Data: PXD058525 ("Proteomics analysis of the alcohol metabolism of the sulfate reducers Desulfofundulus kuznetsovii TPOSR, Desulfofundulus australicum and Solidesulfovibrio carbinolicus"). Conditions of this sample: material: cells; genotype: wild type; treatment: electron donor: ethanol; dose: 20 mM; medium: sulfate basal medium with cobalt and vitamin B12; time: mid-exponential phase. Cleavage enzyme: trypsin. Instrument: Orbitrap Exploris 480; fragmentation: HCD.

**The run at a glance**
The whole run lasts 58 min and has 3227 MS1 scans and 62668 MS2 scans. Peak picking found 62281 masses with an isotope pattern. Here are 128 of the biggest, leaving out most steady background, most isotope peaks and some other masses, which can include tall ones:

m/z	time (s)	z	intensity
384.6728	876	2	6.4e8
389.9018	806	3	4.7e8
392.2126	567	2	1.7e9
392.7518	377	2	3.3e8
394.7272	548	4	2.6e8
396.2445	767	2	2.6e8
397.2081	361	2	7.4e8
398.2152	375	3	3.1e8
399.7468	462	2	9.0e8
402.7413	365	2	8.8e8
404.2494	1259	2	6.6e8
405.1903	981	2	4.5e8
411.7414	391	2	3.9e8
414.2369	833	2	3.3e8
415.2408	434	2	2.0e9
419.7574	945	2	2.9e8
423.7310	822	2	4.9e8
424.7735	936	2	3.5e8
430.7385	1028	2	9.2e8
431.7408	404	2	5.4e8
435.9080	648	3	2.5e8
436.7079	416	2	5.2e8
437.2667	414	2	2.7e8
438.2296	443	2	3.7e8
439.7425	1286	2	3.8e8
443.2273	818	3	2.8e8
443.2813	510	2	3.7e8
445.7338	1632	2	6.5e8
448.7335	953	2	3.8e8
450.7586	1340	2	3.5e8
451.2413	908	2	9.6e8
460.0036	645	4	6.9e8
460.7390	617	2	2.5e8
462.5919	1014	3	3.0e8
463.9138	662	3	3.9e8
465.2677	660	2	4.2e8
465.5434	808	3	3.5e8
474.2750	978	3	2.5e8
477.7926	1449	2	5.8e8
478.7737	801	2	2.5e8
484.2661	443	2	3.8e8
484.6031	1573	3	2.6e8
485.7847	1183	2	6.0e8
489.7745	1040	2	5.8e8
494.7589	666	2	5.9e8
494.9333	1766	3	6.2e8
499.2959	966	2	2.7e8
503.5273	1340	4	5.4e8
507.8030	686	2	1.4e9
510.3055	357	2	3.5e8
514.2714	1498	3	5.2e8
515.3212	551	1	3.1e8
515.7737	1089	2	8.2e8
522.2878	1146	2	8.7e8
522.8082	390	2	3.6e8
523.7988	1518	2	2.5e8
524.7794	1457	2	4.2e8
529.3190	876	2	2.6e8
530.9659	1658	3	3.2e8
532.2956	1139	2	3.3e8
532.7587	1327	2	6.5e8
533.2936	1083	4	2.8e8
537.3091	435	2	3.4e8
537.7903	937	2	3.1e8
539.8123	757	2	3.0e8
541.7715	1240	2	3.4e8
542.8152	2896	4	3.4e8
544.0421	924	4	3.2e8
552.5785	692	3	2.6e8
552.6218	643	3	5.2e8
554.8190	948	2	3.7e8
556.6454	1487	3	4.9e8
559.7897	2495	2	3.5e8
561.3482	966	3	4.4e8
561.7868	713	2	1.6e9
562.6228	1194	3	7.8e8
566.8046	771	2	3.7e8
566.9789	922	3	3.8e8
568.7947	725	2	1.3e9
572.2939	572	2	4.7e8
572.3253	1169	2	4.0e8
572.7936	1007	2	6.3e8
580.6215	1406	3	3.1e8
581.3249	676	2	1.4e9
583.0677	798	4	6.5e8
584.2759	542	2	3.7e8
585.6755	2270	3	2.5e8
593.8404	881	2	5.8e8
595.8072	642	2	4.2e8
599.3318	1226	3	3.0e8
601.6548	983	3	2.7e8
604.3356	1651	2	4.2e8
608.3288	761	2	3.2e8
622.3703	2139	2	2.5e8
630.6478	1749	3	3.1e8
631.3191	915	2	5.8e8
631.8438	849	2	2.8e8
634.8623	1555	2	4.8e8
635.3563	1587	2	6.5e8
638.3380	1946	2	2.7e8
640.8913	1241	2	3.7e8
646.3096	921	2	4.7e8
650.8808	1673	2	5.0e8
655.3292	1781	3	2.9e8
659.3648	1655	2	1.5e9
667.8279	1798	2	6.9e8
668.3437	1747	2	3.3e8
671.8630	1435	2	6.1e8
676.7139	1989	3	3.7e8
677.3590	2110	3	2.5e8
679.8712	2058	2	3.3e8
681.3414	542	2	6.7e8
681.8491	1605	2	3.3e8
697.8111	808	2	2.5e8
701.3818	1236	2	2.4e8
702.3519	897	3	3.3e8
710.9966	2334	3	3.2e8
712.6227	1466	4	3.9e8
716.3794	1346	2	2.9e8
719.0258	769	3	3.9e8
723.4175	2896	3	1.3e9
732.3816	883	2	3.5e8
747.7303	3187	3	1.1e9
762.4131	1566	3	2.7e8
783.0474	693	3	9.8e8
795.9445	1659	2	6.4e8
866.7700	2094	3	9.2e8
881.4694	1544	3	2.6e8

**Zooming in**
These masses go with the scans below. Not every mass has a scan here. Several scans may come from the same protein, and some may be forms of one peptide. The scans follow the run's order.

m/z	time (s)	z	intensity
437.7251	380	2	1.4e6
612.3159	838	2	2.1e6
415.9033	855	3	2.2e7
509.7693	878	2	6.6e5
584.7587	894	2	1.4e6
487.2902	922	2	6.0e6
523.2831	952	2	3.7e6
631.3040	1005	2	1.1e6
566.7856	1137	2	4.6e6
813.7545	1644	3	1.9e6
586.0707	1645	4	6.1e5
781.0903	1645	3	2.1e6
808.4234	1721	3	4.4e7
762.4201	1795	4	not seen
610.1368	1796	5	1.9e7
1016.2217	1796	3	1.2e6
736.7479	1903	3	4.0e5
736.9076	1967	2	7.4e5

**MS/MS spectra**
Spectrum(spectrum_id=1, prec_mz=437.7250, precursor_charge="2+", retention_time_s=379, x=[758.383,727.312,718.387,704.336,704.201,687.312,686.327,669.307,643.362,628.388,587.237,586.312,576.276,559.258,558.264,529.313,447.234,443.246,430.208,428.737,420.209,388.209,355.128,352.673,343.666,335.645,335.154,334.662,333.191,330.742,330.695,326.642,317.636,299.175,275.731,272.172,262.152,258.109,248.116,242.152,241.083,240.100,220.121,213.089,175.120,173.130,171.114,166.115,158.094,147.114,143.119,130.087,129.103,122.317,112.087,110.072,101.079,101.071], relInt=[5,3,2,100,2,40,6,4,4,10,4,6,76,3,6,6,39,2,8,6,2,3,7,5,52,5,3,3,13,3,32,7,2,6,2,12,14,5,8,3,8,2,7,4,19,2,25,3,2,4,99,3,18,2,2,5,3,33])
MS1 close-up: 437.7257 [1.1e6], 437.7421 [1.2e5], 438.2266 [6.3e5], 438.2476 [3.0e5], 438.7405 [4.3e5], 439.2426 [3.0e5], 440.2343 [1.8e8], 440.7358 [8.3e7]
What it could be:
1. GLQENASR, probability 99%
Source protein: Chemotaxis protein (C3Y92_11460, A0A4P6HKU2, Solidesulfovibrio carbinolicus)
Matched peaks:
704.336: y6+
143.119: a2+
576.276: y5+
343.666: y6-H2O++
687.312: y6-NH3+
447.234: y4+
101.071: Imm-Q
171.114: b2+
175.120: y1+
262.152: y2+
333.191: y3+
430.208: y4-NH3+
686.327: y6-H2O+
558.264: y5-H2O+
299.175: b3+
258.109: QE internal
352.673: y6++
559.258: y5-NH3+
242.152: LQ internal
112.087: Imm-R-NH3
158.094: y1-NH3+
240.100: QE-H2O internal

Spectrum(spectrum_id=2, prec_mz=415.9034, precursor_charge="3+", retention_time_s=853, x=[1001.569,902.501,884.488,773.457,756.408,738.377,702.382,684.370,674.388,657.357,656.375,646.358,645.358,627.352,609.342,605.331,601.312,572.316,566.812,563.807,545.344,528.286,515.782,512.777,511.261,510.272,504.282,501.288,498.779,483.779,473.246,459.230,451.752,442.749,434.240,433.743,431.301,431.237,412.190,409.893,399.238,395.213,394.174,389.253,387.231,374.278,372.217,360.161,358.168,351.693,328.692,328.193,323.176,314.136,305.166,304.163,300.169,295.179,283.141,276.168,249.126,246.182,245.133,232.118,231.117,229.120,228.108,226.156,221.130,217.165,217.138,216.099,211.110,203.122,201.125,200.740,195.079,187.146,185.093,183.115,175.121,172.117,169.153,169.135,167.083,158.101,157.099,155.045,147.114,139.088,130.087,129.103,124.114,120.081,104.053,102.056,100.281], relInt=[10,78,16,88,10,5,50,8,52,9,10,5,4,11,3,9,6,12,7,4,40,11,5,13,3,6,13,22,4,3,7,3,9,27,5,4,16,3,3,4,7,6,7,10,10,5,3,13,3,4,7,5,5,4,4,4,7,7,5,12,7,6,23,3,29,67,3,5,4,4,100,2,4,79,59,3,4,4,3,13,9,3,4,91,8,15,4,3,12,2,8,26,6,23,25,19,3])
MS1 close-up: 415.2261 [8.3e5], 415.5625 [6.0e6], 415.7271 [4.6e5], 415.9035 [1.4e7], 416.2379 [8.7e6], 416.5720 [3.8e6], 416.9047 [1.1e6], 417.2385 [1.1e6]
What it could be:
1. IMVEVENGKVK, probability 99%
Source protein: Periplasmic [NiFe] hydrogenase large subunit (C3Y92_13770, A0A4V0YR16, Solidesulfovibrio carbinolicus)
Matched peaks:
217.138: a2+
773.457: y7+
203.122: MV-CO internal
902.501: y8+
229.120: VE internal
201.125: VE-CO internal
674.388: y6+
545.344: y5+
231.117: MV internal
442.749: y8-H2O++
129.103: y1-H2O+
104.053: Imm-M
245.133: b2+
501.288: y9++
102.056: Imm-E
431.301: y4+
884.488: y8-H2O+
360.161: MVE internal
147.114: y1+
572.316: b5+
656.375: y6-H2O+
1001.569: y9+
387.231: y7++
657.357: y6-NH3+
451.752: y8++
130.087: y1-NH3+
566.812: y10++
328.692: y6-H2O++
399.238: NGKV internal
473.246: b4+
300.169: NGK internal
246.182: y2+
374.278: y3+
211.110: VE-H2O internal
459.230: MVEV internal

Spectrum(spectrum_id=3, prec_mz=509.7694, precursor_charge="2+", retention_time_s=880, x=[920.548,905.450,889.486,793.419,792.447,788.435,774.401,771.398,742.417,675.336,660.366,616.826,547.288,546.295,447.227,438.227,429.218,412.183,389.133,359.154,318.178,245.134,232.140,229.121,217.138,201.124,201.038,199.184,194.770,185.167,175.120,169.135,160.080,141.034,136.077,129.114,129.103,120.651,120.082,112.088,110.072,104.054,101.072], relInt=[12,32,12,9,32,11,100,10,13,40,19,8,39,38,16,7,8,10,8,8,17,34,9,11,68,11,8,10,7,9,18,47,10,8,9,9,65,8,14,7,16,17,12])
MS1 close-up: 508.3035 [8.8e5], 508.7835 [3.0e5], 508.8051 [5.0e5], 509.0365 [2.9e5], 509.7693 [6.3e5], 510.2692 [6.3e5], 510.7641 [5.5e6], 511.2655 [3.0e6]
Relative to scan 2, the neutral mass is about 227.16 Da lighter. Shared peaks include that scan's b2+. Moved by the same mass: that scan's y5+ to 318.178 (y3+ here), y6+ to 447.227 (y4+ here), y7+ to 546.295 (y5+ here), y8+ to 675.336 (y6+ here), y9+ to 774.401 (y7+ here).
What it could be:
1. IMVEVENGK, probability 99%
Source protein: Periplasmic [NiFe] hydrogenase large subunit (C3Y92_13770, A0A4V0YR16, Solidesulfovibrio carbinolicus)
Matched peaks:
774.401: y7+
217.138: a2+
129.103: y1-H2O+
675.336: y6+
546.295: y5+
245.134: b2+
905.450: y8+
318.178: y3+
104.054: Imm-M
447.227: y4+
201.124: VE-CO internal
229.121: VE internal
429.218: y4-H2O+

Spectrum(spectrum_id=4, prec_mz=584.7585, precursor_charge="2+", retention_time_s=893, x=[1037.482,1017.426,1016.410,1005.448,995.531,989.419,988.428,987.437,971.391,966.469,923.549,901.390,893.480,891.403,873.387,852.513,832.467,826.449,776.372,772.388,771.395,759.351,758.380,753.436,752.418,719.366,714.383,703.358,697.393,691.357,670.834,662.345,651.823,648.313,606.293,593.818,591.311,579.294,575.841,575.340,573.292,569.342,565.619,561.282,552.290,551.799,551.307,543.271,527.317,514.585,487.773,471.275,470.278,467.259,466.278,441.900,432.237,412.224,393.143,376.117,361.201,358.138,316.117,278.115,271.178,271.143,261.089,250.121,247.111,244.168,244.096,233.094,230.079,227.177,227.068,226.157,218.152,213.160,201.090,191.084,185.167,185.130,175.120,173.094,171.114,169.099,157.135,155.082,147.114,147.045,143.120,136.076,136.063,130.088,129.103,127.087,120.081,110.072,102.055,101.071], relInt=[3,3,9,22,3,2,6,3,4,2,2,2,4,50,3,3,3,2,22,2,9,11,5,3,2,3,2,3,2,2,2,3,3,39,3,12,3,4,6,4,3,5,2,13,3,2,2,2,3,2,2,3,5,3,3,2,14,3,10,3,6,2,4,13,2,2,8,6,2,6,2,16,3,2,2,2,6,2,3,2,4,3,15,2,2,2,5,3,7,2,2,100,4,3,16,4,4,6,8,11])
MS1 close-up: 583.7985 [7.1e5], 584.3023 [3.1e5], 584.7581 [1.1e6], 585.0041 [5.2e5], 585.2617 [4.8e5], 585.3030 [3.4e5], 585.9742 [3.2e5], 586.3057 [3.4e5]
What it could be:
1. YNDQSEAWR, probability 99%
Source protein: Chemotaxis protein (C3Y92_11460, A0A4P6HKU2, Solidesulfovibrio carbinolicus)
Matched peaks:
136.076: Imm-Y
891.403: y7+
648.313: y5+
1005.448: y8+
776.372: y6+
175.120: y1+
432.237: y3+
278.115: b2+
561.282: y4+
101.071: Imm-Q
759.351: y6-NH3+
393.143: b3+
102.055: Imm-E
261.089: b2-NH3+
250.121: a2+
361.201: y2+
988.428: y8-NH3+
376.117: b3-NH3+
873.387: y7-H2O+
230.079: ND internal
987.437: y8-H2O+
201.090: EA internal
173.094: EA-CO internal
543.271: y4-H2O+
244.096: DQ internal
358.138: NDQ internal

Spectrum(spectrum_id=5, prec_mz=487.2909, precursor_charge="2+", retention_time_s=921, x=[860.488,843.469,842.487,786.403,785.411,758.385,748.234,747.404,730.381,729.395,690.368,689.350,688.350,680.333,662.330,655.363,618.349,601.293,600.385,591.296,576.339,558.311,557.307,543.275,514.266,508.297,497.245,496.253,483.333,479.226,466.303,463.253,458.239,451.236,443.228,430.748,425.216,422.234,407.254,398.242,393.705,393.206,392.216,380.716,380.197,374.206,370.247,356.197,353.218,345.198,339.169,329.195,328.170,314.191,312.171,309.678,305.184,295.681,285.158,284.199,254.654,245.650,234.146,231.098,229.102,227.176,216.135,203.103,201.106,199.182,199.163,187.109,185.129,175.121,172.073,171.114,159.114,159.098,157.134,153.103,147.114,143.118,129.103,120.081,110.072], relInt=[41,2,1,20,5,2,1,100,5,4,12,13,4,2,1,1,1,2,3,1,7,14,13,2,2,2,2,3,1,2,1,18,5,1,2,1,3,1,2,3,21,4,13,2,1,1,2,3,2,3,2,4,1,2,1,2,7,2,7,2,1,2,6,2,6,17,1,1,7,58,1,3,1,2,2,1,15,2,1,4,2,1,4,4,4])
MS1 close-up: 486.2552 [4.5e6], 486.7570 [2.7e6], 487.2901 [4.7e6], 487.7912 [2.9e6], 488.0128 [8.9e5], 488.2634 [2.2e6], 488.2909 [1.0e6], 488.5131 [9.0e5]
What it could be:
1. ILGNIASASK, probability 99%
Source protein: Chemotaxis protein (C3Y92_11460, A0A4P6HKU2, Solidesulfovibrio carbinolicus)
Matched peaks:
747.404: y8+
199.182: a2+
860.488: y9+
463.253: y5+
227.176: b2+
392.216: y4+
305.184: y3+
576.339: y6+
285.158: LGN internal
234.146: y2+
730.381: y8-NH3+
129.103: y1-H2O+
729.395: y8-H2O+
398.242: b4+
356.197: GNIA internal
147.114: y1+
172.073: GN internal
284.199: b3+
370.247: a4+
843.469: y9-NH3+
216.135: y2-H2O+
430.748: y9++
171.114: LG internal
157.134: IA-CO internal
185.129: IA internal
422.234: y9-NH3++
143.118: LG-CO internal
374.206: y8++
Further peaks fit a co-eluting peptide: SVPMVEGPR, charge 2, m/z 486.25; its peaks: y1+ 175.121, b2+ 187.109, y3+ 329.195, y4+ 458.239, y5+ 557.307, y6+ 688.350

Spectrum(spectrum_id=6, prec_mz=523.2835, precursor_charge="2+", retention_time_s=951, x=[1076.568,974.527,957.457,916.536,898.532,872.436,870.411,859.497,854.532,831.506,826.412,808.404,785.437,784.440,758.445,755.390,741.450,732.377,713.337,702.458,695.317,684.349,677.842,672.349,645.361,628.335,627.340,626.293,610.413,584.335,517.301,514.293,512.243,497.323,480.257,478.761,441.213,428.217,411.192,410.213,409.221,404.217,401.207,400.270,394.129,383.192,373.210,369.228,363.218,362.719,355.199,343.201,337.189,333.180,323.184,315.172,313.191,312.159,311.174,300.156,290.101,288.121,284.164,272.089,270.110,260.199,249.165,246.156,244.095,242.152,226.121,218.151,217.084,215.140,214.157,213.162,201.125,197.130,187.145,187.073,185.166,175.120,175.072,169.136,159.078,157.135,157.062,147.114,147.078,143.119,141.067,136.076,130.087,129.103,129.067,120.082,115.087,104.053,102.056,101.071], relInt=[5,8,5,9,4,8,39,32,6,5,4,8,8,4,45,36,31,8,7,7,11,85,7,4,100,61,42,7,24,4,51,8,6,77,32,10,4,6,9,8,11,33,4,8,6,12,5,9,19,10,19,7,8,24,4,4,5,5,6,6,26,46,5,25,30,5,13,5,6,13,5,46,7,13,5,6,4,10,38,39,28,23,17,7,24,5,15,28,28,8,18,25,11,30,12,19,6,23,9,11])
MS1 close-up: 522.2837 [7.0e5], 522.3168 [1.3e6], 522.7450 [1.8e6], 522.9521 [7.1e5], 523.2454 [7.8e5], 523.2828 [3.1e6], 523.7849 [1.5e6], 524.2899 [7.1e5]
What it could be:
1. ADTIQLADAK, probability 99%
Source protein: Chemotaxis protein (C3Y92_11460, A0A4P6HKU2, Solidesulfovibrio carbinolicus)
Matched peaks:
645.361: y6+
628.335: y6-NH3+
517.301: y5+
288.121: b3+
218.151: y2+
758.445: y7+
187.073: b2+
404.217: y4+
859.497: y8+
270.110: b3-H2O+
129.103: y1-H2O+
147.114: y1+
333.180: y3+
159.078: a2+
383.192: b4-H2O+
130.087: y1-NH3+
101.071: Imm-Q
478.761: y9-H2O++
974.527: y9+
343.201: TIQ internal
512.243: b5-NH3+
428.217: QLAD internal
300.156: LAD internal
373.210: a4+
313.191: QLA internal
201.125: y2-NH3+
315.172: y3-H2O+
401.207: b4+
323.184: y6++
Further peaks fit a co-eluting peptide: SSDAGFAYAR, charge 2, m/z 522.74; its peaks: b2+ 175.072, y1+ 175.120, y2+ 246.156, b3+ 290.101, y3+ 409.221, y4+ 480.257, y6+ 684.349, y7+ 755.390, y8+ 870.411

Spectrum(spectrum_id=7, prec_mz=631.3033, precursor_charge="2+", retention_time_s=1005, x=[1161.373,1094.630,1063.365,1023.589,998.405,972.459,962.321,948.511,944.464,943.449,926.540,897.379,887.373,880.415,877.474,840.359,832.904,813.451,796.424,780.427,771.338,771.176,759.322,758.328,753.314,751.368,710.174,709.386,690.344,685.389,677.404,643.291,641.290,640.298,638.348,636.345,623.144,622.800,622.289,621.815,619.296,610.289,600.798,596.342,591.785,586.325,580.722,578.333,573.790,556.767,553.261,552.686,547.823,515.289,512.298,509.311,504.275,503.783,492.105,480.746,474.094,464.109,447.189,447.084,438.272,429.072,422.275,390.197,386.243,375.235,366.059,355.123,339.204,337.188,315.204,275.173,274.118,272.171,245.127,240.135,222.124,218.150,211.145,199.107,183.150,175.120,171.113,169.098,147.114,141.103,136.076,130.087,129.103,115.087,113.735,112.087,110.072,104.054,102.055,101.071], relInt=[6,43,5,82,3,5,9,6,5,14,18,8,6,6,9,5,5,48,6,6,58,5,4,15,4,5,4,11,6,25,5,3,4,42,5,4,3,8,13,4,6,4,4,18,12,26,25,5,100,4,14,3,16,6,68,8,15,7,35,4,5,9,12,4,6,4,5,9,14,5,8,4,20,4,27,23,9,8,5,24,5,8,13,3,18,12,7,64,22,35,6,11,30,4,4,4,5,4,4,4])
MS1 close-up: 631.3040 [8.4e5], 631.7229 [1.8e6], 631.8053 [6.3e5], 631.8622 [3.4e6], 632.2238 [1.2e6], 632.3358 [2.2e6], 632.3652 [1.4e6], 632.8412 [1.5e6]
What it could be:
1. DWGGRADELSR, probability 99%
Source protein: Chemotaxis protein (C3Y92_11460, A0A4P6HKU2, Solidesulfovibrio carbinolicus)
Matched peaks:
573.790: y10++
504.275: y4+
758.328: b7+
943.449: y9-NH3+
622.289: prec-H2O++
175.120: y1+
274.118: a2+
690.344: y6+
887.373: b8+
619.296: y5+
245.127: y2-NH3+
375.235: y3+
102.055: Imm-E
112.087: Imm-R-NH3
480.746: y9++
643.291: b6+
Further peaks fit a co-eluting peptide: APAPIQVAEAPAK, charge 2, m/z 631.86; its peaks: y1+ 147.114, b2+ 169.098, y2+ 218.150, b3+ 240.135, y3+ 315.204, b4+ 337.188, y4+ 386.243, b6+ 578.333, b7+ 677.404, y7+ 685.389, y8+ 813.451, b9+ 877.474, b10+ 948.511, y10+ 1023.589, y11+ 1094.630

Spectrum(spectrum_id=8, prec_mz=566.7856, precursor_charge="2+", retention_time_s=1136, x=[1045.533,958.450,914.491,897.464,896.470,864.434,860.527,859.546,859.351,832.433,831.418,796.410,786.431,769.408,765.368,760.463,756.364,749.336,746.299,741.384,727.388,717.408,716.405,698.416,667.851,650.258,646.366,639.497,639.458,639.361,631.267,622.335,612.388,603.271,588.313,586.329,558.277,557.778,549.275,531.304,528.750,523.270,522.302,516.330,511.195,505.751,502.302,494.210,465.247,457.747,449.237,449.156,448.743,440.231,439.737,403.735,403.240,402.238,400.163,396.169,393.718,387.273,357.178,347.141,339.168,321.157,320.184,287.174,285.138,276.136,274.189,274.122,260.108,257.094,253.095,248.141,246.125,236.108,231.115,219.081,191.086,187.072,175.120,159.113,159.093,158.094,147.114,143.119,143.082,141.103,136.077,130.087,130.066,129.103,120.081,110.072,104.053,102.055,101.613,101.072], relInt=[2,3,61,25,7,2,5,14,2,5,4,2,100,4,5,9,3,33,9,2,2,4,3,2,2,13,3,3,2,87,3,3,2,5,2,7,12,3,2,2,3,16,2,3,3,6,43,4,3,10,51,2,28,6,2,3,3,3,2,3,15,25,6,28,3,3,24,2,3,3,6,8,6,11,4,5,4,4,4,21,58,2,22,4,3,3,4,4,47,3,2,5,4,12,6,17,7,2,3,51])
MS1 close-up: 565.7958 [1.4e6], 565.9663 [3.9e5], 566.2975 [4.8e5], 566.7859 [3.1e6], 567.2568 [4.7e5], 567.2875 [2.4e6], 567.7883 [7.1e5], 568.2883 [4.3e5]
What it could be:
1. SMQFHDIVR, probability 99%
Source protein: Chemotaxis protein (C3Y92_11460, A0A4P6HKU2, Solidesulfovibrio carbinolicus)
Matched peaks:
786.431: y6+
639.361: y5+
914.491: y7+
191.086: a2+
101.072: Imm-Q
449.237: y7-NH3++
502.302: y4+
448.743: y7-H2O++
347.141: b3+
897.464: y7-NH3+
387.273: y3+
320.184: y5++
175.120: y1+
219.081: b2+
110.072: Imm-H
523.270: y8++
393.718: y6++
558.277: prec-NH3++
457.747: y7++
746.299: b6+
104.053: Imm-M
274.189: y2+
260.108: MQ internal
120.081: Imm-F
603.271: a5+
248.141: QF-CO internal
494.210: b4+
769.408: y6-NH3+
253.095: HD internal
557.778: prec-H2O++
958.450: b8+
465.247: HDIV internal
276.136: QF internal
622.335: y5-NH3+
631.267: b5+
158.094: y1-NH3+
285.138: FH internal
400.163: FHD internal
1045.533: y8+

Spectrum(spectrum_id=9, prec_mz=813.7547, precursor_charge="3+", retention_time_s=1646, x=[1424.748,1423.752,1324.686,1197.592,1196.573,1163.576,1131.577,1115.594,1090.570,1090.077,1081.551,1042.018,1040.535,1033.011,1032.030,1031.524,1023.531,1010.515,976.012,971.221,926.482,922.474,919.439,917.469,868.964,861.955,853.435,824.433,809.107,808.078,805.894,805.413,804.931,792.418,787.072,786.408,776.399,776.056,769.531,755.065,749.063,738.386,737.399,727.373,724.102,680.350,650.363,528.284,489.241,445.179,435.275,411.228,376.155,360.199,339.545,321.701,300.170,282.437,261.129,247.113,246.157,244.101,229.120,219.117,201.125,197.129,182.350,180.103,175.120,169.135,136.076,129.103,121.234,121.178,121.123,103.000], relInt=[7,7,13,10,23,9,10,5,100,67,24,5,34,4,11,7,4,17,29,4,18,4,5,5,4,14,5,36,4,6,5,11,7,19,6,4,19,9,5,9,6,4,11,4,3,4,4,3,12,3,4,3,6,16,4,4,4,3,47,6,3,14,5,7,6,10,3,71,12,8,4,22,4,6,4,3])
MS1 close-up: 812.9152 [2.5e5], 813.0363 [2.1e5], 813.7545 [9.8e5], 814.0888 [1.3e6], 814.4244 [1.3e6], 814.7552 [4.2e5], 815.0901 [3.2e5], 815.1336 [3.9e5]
What it could be:
1. IM[+15.9949]VEVENGKVKDAWSSSQLFR, probability 99%
Source protein: Periplasmic [NiFe] hydrogenase large subunit (C3Y92_13770, A0A4V0YR16, Solidesulfovibrio carbinolicus)
Matched peaks:
1090.570: y19++ M+1
1090.077: y19++
261.129: b2+
824.433: y7+
1040.535: y18++
976.012: y17++
1081.551: y9+
1196.573: y10+
792.418: prec-CH4SO+++
926.482: y16++
1010.515: y8+
360.199: b3+
861.955: y15++
1324.686: y11+
175.120: y1+
489.241: b4+
1032.030: y18-NH3++
737.399: y6+
197.129: b2-CH4SO+
1163.576: y20++
776.056: y20+++
1424.748: y12+ M+1
1423.752: y12+
804.931: y14++
219.117: M[+15.9949]V-CO internal
1031.524: y18-H2O++
376.155: M[+15.9949]VE internal
247.113: M[+15.9949]V internal
201.125: VE-CO internal
808.078: prec-NH3+++
853.435: y15-NH3++
917.469: y16-H2O++
229.120: VE internal
1115.594: b10+
435.275: y3+
650.363: y5+
300.170: NGK internal

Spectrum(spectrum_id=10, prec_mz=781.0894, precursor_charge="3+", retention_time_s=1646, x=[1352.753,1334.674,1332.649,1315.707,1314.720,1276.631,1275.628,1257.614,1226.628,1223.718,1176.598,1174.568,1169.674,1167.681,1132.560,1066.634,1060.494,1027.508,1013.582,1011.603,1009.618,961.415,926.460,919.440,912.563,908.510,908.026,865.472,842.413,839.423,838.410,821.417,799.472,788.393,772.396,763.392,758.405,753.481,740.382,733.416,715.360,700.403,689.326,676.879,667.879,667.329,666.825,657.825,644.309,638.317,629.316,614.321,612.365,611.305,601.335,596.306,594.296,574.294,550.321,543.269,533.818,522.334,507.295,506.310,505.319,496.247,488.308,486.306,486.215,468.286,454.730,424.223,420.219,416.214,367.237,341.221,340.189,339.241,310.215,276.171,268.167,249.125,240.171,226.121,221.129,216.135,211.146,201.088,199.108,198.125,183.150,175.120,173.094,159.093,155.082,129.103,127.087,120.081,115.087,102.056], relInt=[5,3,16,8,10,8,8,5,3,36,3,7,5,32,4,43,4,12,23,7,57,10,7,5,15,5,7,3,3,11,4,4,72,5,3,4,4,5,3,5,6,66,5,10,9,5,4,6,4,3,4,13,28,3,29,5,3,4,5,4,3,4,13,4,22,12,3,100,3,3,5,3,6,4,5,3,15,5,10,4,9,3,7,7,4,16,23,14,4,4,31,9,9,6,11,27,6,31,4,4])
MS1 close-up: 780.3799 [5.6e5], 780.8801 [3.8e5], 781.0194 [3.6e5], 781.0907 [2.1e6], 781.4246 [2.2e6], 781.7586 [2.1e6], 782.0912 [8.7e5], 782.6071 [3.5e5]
What it could be:
1. AESKPTPQSTFTGPIVVDPITR, probability 99%
Source protein: Periplasmic [NiFe] hydrogenase large subunit (C3Y92_13770, A0A4V0YR16, Solidesulfovibrio carbinolicus)
Matched peaks:
486.306: y4+
799.472: y7+
700.403: y6+
1009.618: y9+
1066.634: y10+
1167.681: y11+
183.150: PI-CO internal
120.081: Imm-F
601.335: y5+
211.146: PI internal
1332.649: b13+
216.135: SK internal
912.563: y8+
201.088: b2+
614.321: b6+
1027.508: b10+
496.247: b5-NH3+
155.082: GP internal
839.423: b8+
310.215: PIV internal
268.167: GPI internal
173.094: a2+
175.120: y1+
1276.631: b12+ M+1
1275.628: b12+
1174.568: b11+
926.460: b9+
226.121: PQ internal
657.825: b13-H2O++
715.360: b14++
127.087: GP-CO internal
420.219: b8++
1257.614: b12-H2O+
367.237: GPIV internal
596.306: b6-H2O+
667.329: b13++ M+1
454.730: b9-H2O++
198.125: PQ-CO internal
199.108: PT internal
666.825: b13++
821.417: b16++
221.129: TF-CO internal
276.171: y2+
102.056: Imm-E
629.316: b12-H2O++
416.214: b4+
763.392: b15-NH3++
249.125: TF internal
638.317: b12++
533.818: y10++
424.223: PTPQ internal
468.286: y4-H2O+

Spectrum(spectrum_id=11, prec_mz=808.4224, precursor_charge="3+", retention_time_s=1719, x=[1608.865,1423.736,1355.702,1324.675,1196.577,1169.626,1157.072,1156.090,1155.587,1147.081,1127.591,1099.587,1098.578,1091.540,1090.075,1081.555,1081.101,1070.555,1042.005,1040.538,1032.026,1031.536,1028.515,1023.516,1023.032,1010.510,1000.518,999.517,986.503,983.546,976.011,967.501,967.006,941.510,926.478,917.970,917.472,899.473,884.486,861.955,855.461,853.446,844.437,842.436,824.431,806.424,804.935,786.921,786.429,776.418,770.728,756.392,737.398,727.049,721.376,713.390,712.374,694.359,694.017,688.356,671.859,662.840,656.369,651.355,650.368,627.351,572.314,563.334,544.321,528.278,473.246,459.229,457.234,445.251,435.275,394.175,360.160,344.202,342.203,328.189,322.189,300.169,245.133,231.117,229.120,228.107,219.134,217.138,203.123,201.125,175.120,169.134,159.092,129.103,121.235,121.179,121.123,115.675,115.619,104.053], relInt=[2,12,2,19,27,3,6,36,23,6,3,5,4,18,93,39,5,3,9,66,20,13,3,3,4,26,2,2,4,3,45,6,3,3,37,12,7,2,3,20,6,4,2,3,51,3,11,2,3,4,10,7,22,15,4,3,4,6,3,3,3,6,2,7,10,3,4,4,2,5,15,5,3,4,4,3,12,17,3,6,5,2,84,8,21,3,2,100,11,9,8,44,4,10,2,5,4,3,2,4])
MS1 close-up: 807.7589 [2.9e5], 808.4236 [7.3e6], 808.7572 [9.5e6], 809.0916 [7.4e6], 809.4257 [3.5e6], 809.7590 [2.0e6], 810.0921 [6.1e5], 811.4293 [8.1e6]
Compared with scan 9, the neutral mass is about 16.00 Da lighter. The peaks in common include scan 9's y11+, y12+, y14++, y15++, y16++, y17++, y18++ and y19++. Shifted by that mass, divided by the ion's charge: that scan's b2+ to 245.133, b3+ to 344.202, b4+ to 473.246, b10+ to 1099.587, y20++ to 1155.587.
What it could be:
1. IMVEVENGKVKDAWSSSQLFR, probability 99%
Source protein: Periplasmic [NiFe] hydrogenase large subunit (C3Y92_13770, A0A4V0YR16, Solidesulfovibrio carbinolicus)
Matched peaks:
217.138: a2+
1090.075: y19++
245.133: b2+
1040.538: y18++
824.431: y7+
976.011: y17++
1081.555: y9+
926.478: y16++
1156.090: y20++ M+1
1196.577: y10+
1010.510: y8+
1155.587: y20++
737.398: y6+
229.120: VE internal
1032.026: y18-NH3++
861.955: y15++
1324.675: y11+
344.202: b3+
473.246: b4+
727.049: y19+++
1031.536: y18-H2O++
917.970: y16-NH3++
1423.736: y12+
360.160: MVE internal
804.935: y14++
203.123: MV-CO internal
650.368: y5+
770.728: y20+++
201.125: VE-CO internal
175.120: y1+
231.117: MV internal
917.472: y16-H2O++
328.189: VEV internal
967.501: y17-NH3++
662.840: y11++
1147.081: y20-NH3++
459.229: MVEV internal
1099.587: b10+
322.189: y2+
776.418: y13++
159.092: Imm-W
104.053: Imm-M
572.314: b5+
435.275: y3+
853.446: y15-NH3++
445.251: a4+
563.334: y4+
712.374: y12++
967.006: y17-H2O++
671.859: b12++
806.424: y7-H2O+
457.234: VEVE internal
300.169: NGK internal
1608.865: y14+
1000.518: b9+
544.321: a5+

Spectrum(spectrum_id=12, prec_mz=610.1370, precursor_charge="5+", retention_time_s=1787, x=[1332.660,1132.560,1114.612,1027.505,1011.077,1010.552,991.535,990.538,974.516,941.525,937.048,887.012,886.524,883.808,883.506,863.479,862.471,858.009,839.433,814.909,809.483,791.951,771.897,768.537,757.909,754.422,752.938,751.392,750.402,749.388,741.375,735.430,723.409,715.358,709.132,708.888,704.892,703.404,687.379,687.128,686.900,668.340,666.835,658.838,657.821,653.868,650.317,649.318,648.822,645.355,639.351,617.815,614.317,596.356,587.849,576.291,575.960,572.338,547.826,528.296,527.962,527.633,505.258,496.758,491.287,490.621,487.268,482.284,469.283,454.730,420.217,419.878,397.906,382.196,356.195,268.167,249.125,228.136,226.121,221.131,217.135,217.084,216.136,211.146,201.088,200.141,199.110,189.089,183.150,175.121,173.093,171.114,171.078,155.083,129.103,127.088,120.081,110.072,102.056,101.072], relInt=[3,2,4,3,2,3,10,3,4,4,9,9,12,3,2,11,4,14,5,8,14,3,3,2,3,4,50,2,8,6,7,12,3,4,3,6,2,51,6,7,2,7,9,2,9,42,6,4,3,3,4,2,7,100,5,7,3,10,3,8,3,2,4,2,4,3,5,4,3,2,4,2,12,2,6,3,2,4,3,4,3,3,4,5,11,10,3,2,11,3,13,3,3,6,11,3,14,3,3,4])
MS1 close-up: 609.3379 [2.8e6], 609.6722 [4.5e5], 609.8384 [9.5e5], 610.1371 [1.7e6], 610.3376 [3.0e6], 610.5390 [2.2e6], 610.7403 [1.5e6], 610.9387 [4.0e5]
Against scan 10, this peptide measures about 705.40 Da heavier. The peaks in common include that scan's b6+, b8+, b8++, b10+, b13+, b13++, b14++ and y1+. Moved by the same mass, divided by the ion's charge: scan 10's y10++ to 886.524 (y16++ here).
What it could be:
1. AESKPTPQSTFTGPIVVDPITRIEGHLR, probability 99%
Source protein: Periplasmic [NiFe] hydrogenase large subunit (C3Y92_13770, A0A4V0YR16, Solidesulfovibrio carbinolicus)
Matched peaks:
596.356: y10++
703.404: y12++
752.938: y13++
653.868: y11++
809.483: y14++
858.009: y15++
120.081: Imm-F
173.093: a2+
886.524: y16++
397.906: y10+++
201.088: b2+
183.150: PI-CO internal
863.479: y7-NH3+
572.338: y15+++
937.048: y17++
657.821: b13-H2O++
666.835: b13++
614.317: b6+
155.083: GP internal
356.195: b7++
587.849: y10-NH3++
839.433: b8+
211.146: PI internal
101.072: Imm-Q
491.287: y8++
420.217: b8++
216.136: SK internal
715.358: b14++
482.284: y4+
505.258: b10-H2O++
221.131: TF-CO internal
102.056: Imm-E
1332.660: b13+
771.897: b15++
547.826: y9++
175.121: y1+
268.167: GPI internal
645.355: y11-NH3++
127.088: GP-CO internal
226.121: PQ internal
217.084: ES internal
199.110: PT internal
1027.505: b10+
110.072: Imm-H
171.114: PT-CO internal
171.078: ST-H2O internal
189.089: ST internal
249.125: TF internal
454.730: b9-H2O++
Further peaks fit a co-eluting peptide: NLQLVSDMGLK, charge 2, m/z 609.34; its peaks: b2+ 228.136, b4+ 469.283, y7+ 749.388, y8+ 862.471, y9+ 990.538

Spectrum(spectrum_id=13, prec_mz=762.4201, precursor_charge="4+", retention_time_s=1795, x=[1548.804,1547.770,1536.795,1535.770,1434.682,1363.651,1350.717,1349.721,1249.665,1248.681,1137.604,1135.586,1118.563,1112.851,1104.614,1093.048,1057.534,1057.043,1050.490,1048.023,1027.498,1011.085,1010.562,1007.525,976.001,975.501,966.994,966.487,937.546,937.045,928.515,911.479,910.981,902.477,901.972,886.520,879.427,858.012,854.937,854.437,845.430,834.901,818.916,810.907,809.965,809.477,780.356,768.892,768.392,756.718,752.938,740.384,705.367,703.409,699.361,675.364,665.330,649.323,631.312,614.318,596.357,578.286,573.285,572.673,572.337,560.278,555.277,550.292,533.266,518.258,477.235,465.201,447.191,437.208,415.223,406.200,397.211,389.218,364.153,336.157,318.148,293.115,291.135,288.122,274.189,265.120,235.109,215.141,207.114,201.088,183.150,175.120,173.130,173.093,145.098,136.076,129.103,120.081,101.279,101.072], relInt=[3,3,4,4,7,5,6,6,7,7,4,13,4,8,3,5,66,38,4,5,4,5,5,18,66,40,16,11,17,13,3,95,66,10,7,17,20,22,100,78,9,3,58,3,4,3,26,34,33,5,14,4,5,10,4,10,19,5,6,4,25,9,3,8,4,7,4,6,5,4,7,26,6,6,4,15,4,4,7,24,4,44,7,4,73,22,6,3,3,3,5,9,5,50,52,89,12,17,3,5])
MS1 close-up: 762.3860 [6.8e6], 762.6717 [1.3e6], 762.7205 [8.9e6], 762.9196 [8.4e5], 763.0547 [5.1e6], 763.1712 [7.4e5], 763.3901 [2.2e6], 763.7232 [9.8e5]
Same neutral mass as scan 12, at another charge and at about the same time. Recurring here: scan 12's y10++, y12++, y13++, y14++, y15++, y15+++, y16++ and y17++.
What it could be:
1. AESKPTPQSTFTGPIVVDPITRIEGHLR, probability 90%
Source protein: Periplasmic [NiFe] hydrogenase large subunit (C3Y92_13770, A0A4V0YR16, Solidesulfovibrio carbinolicus)
Matched peaks:
173.093: a2+
596.357: y10++
858.012: y15++
886.520: y16++
937.546: y17++ M+1
120.081: Imm-F
752.938: y13++
937.045: y17++
703.409: y12++
175.120: y1+
572.673: y15+++ M+1
101.072: Imm-Q
1010.562: y18++
572.337: y15+++
614.318: b6+
288.122: b3+
1027.498: b10+
1104.614: y20++
809.477: y14++
201.088: b2+
928.515: y17-NH3++
Further peaks fit a co-eluting peptide: TAYELATGETLQKVDFEDVR, charge 3, m/z 762.38; its peaks: y2+ 274.189, b3+ 336.157, y3+ 389.218, b4+ 465.201, y4+ 518.258, b5+ 578.286, b6+ 649.323, y5+ 665.330, y6+ 780.356, y7+ 879.427, y8+ 1007.525, y9+ 1135.586, y11+ 1349.721, y13+ 1535.770

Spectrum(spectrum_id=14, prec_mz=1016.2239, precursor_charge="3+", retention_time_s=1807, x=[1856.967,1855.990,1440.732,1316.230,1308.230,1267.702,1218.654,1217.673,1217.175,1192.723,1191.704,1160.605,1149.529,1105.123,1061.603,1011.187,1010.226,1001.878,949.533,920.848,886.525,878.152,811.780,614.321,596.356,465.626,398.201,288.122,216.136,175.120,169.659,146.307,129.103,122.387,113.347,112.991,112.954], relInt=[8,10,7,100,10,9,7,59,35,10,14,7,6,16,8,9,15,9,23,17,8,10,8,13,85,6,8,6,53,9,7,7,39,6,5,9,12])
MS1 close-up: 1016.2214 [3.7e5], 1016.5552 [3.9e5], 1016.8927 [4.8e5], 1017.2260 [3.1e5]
Same neutral mass as scan 12, in a different charge state and at about the same time. Recurring here: that scan's b6+, y1+, y10++ and y16++.
What it could be:
1. AESKPTPQSTFTGPIVVDPITRIEGHLR, probability 90%
Source protein: Periplasmic [NiFe] hydrogenase large subunit (C3Y92_13770, A0A4V0YR16, Solidesulfovibrio carbinolicus)
Matched peaks:
1316.230: y24++
596.356: y10++
1217.673: y22++ M+1
216.136: SK internal
1217.175: y22++
949.533: y26+++
1010.226: prec-H2O+++
1191.704: y10+
614.321: b6+
175.120: y1+
1267.702: y23++
886.525: y16++
288.122: b3+

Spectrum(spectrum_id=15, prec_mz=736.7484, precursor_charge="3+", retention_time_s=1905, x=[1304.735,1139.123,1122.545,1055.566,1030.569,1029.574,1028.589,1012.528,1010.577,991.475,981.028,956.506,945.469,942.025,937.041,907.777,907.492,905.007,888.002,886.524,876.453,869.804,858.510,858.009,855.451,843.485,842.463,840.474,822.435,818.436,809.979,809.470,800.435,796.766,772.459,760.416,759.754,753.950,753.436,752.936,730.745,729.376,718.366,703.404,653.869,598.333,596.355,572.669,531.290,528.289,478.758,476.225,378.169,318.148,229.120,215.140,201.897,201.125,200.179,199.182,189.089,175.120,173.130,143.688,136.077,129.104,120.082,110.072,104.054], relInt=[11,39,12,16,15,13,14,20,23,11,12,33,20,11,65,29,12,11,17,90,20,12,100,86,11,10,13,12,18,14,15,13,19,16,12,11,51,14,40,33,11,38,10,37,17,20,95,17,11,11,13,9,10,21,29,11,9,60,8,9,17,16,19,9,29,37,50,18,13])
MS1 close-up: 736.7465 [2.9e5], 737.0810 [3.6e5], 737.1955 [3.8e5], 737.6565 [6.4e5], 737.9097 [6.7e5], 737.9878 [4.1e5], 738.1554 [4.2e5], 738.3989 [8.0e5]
Against scan 12, the neutral mass is about 838.43 Da lighter. Shared peaks include that scan's y1+, y10++, y11++, y12++, y13++, y15++, y16++ and y17++.
What it could be:
1. STFTGPIVVDPITRIEGHLR, probability 99%
Source protein: Periplasmic [NiFe] hydrogenase large subunit (C3Y92_13770, A0A4V0YR16, Solidesulfovibrio carbinolicus)
Matched peaks:
858.510: y15++ M+1
596.355: y10++
886.524: y16++
858.009: y15++
937.041: y17++
120.082: Imm-F
753.436: y13++ M+1
703.404: y12++
752.936: y13++
1010.577: y18++
318.148: b3-H2O+
110.072: Imm-H
189.089: b2+
653.869: y11++
175.120: y1+
730.745: prec-H2O+++

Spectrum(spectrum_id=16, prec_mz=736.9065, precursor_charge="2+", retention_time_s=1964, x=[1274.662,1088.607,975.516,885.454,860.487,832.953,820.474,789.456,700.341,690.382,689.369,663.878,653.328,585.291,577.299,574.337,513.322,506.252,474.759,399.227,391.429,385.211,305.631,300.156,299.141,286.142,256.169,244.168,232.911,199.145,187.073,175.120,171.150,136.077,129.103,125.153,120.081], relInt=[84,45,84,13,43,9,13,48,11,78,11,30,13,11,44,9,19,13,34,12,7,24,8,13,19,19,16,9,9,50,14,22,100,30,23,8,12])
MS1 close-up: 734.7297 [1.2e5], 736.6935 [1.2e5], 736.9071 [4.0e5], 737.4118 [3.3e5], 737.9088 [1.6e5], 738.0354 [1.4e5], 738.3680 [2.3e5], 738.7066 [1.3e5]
What it could be:
1. VVGELDAVLAETTR, probability 99%
Source protein: Chemotaxis protein (C3Y92_11460, A0A4P6HKU2, Solidesulfovibrio carbinolicus)
Matched peaks:
171.150: a2+
975.516: y9+
1274.662: y12+
690.382: y6+
199.145: b2+
789.456: y7+
1088.607: y10+
577.299: y5+
860.487: y8+
385.211: b4+
175.120: y1+
286.142: VGE internal
256.169: b3+
187.073: GE internal
300.156: GEL internal
506.252: y4+
399.227: VGEL internal

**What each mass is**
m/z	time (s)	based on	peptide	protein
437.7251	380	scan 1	GLQENASR	Chemotaxis protein (A0A4P6HKU2)
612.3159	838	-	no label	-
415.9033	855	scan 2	IMVEVENGKVK	Periplasmic [NiFe] hydrogenase large subunit (A0A4V0YR16)
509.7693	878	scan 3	IMVEVENGK	Periplasmic [NiFe] hydrogenase large subunit (A0A4V0YR16)
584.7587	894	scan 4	YNDQSEAWR	Chemotaxis protein (A0A4P6HKU2)
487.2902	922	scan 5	ILGNIASASK	Chemotaxis protein (A0A4P6HKU2)
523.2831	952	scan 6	ADTIQLADAK	Chemotaxis protein (A0A4P6HKU2)
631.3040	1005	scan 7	DWGGRADELSR	Chemotaxis protein (A0A4P6HKU2)
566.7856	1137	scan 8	SMQFHDIVR	Chemotaxis protein (A0A4P6HKU2)
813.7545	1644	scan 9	IM[+15.9949]VEVENGKVKDAWSSSQLFR	Periplasmic [NiFe] hydrogenase large subunit (A0A4V0YR16)
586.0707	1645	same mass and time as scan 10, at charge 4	AESKPTPQSTFTGPIVVDPITR	Periplasmic [NiFe] hydrogenase large subunit (A0A4V0YR16)
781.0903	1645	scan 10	AESKPTPQSTFTGPIVVDPITR	Periplasmic [NiFe] hydrogenase large subunit (A0A4V0YR16)
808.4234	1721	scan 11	IMVEVENGKVKDAWSSSQLFR	Periplasmic [NiFe] hydrogenase large subunit (A0A4V0YR16)
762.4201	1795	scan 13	AESKPTPQSTFTGPIVVDPITRIEGHLR	Periplasmic [NiFe] hydrogenase large subunit (A0A4V0YR16)
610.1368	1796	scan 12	AESKPTPQSTFTGPIVVDPITRIEGHLR	Periplasmic [NiFe] hydrogenase large subunit (A0A4V0YR16)
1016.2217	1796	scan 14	AESKPTPQSTFTGPIVVDPITRIEGHLR	Periplasmic [NiFe] hydrogenase large subunit (A0A4V0YR16)
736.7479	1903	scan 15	STFTGPIVVDPITRIEGHLR	Periplasmic [NiFe] hydrogenase large subunit (A0A4V0YR16)
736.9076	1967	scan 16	VVGELDAVLAETTR	Chemotaxis protein (A0A4P6HKU2)

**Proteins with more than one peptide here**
- Scans 1, 4, 5, 6, 7, 8 and 16: 7 peptides of Chemotaxis protein (C3Y92_11460, A0A4P6HKU2, Solidesulfovibrio carbinolicus). These scans cover residues 2-11, 242-250, 440-480 and 498-508 of its 603 residues.
- Scans 2, 3, 9, 10, 11, 12, 13, 14 and 15: 6 peptides of Periplasmic [NiFe] hydrogenase large subunit (C3Y92_13770, A0A4V0YR16, Solidesulfovibrio carbinolicus). These scans cover residues 2-50 of its 564 residues.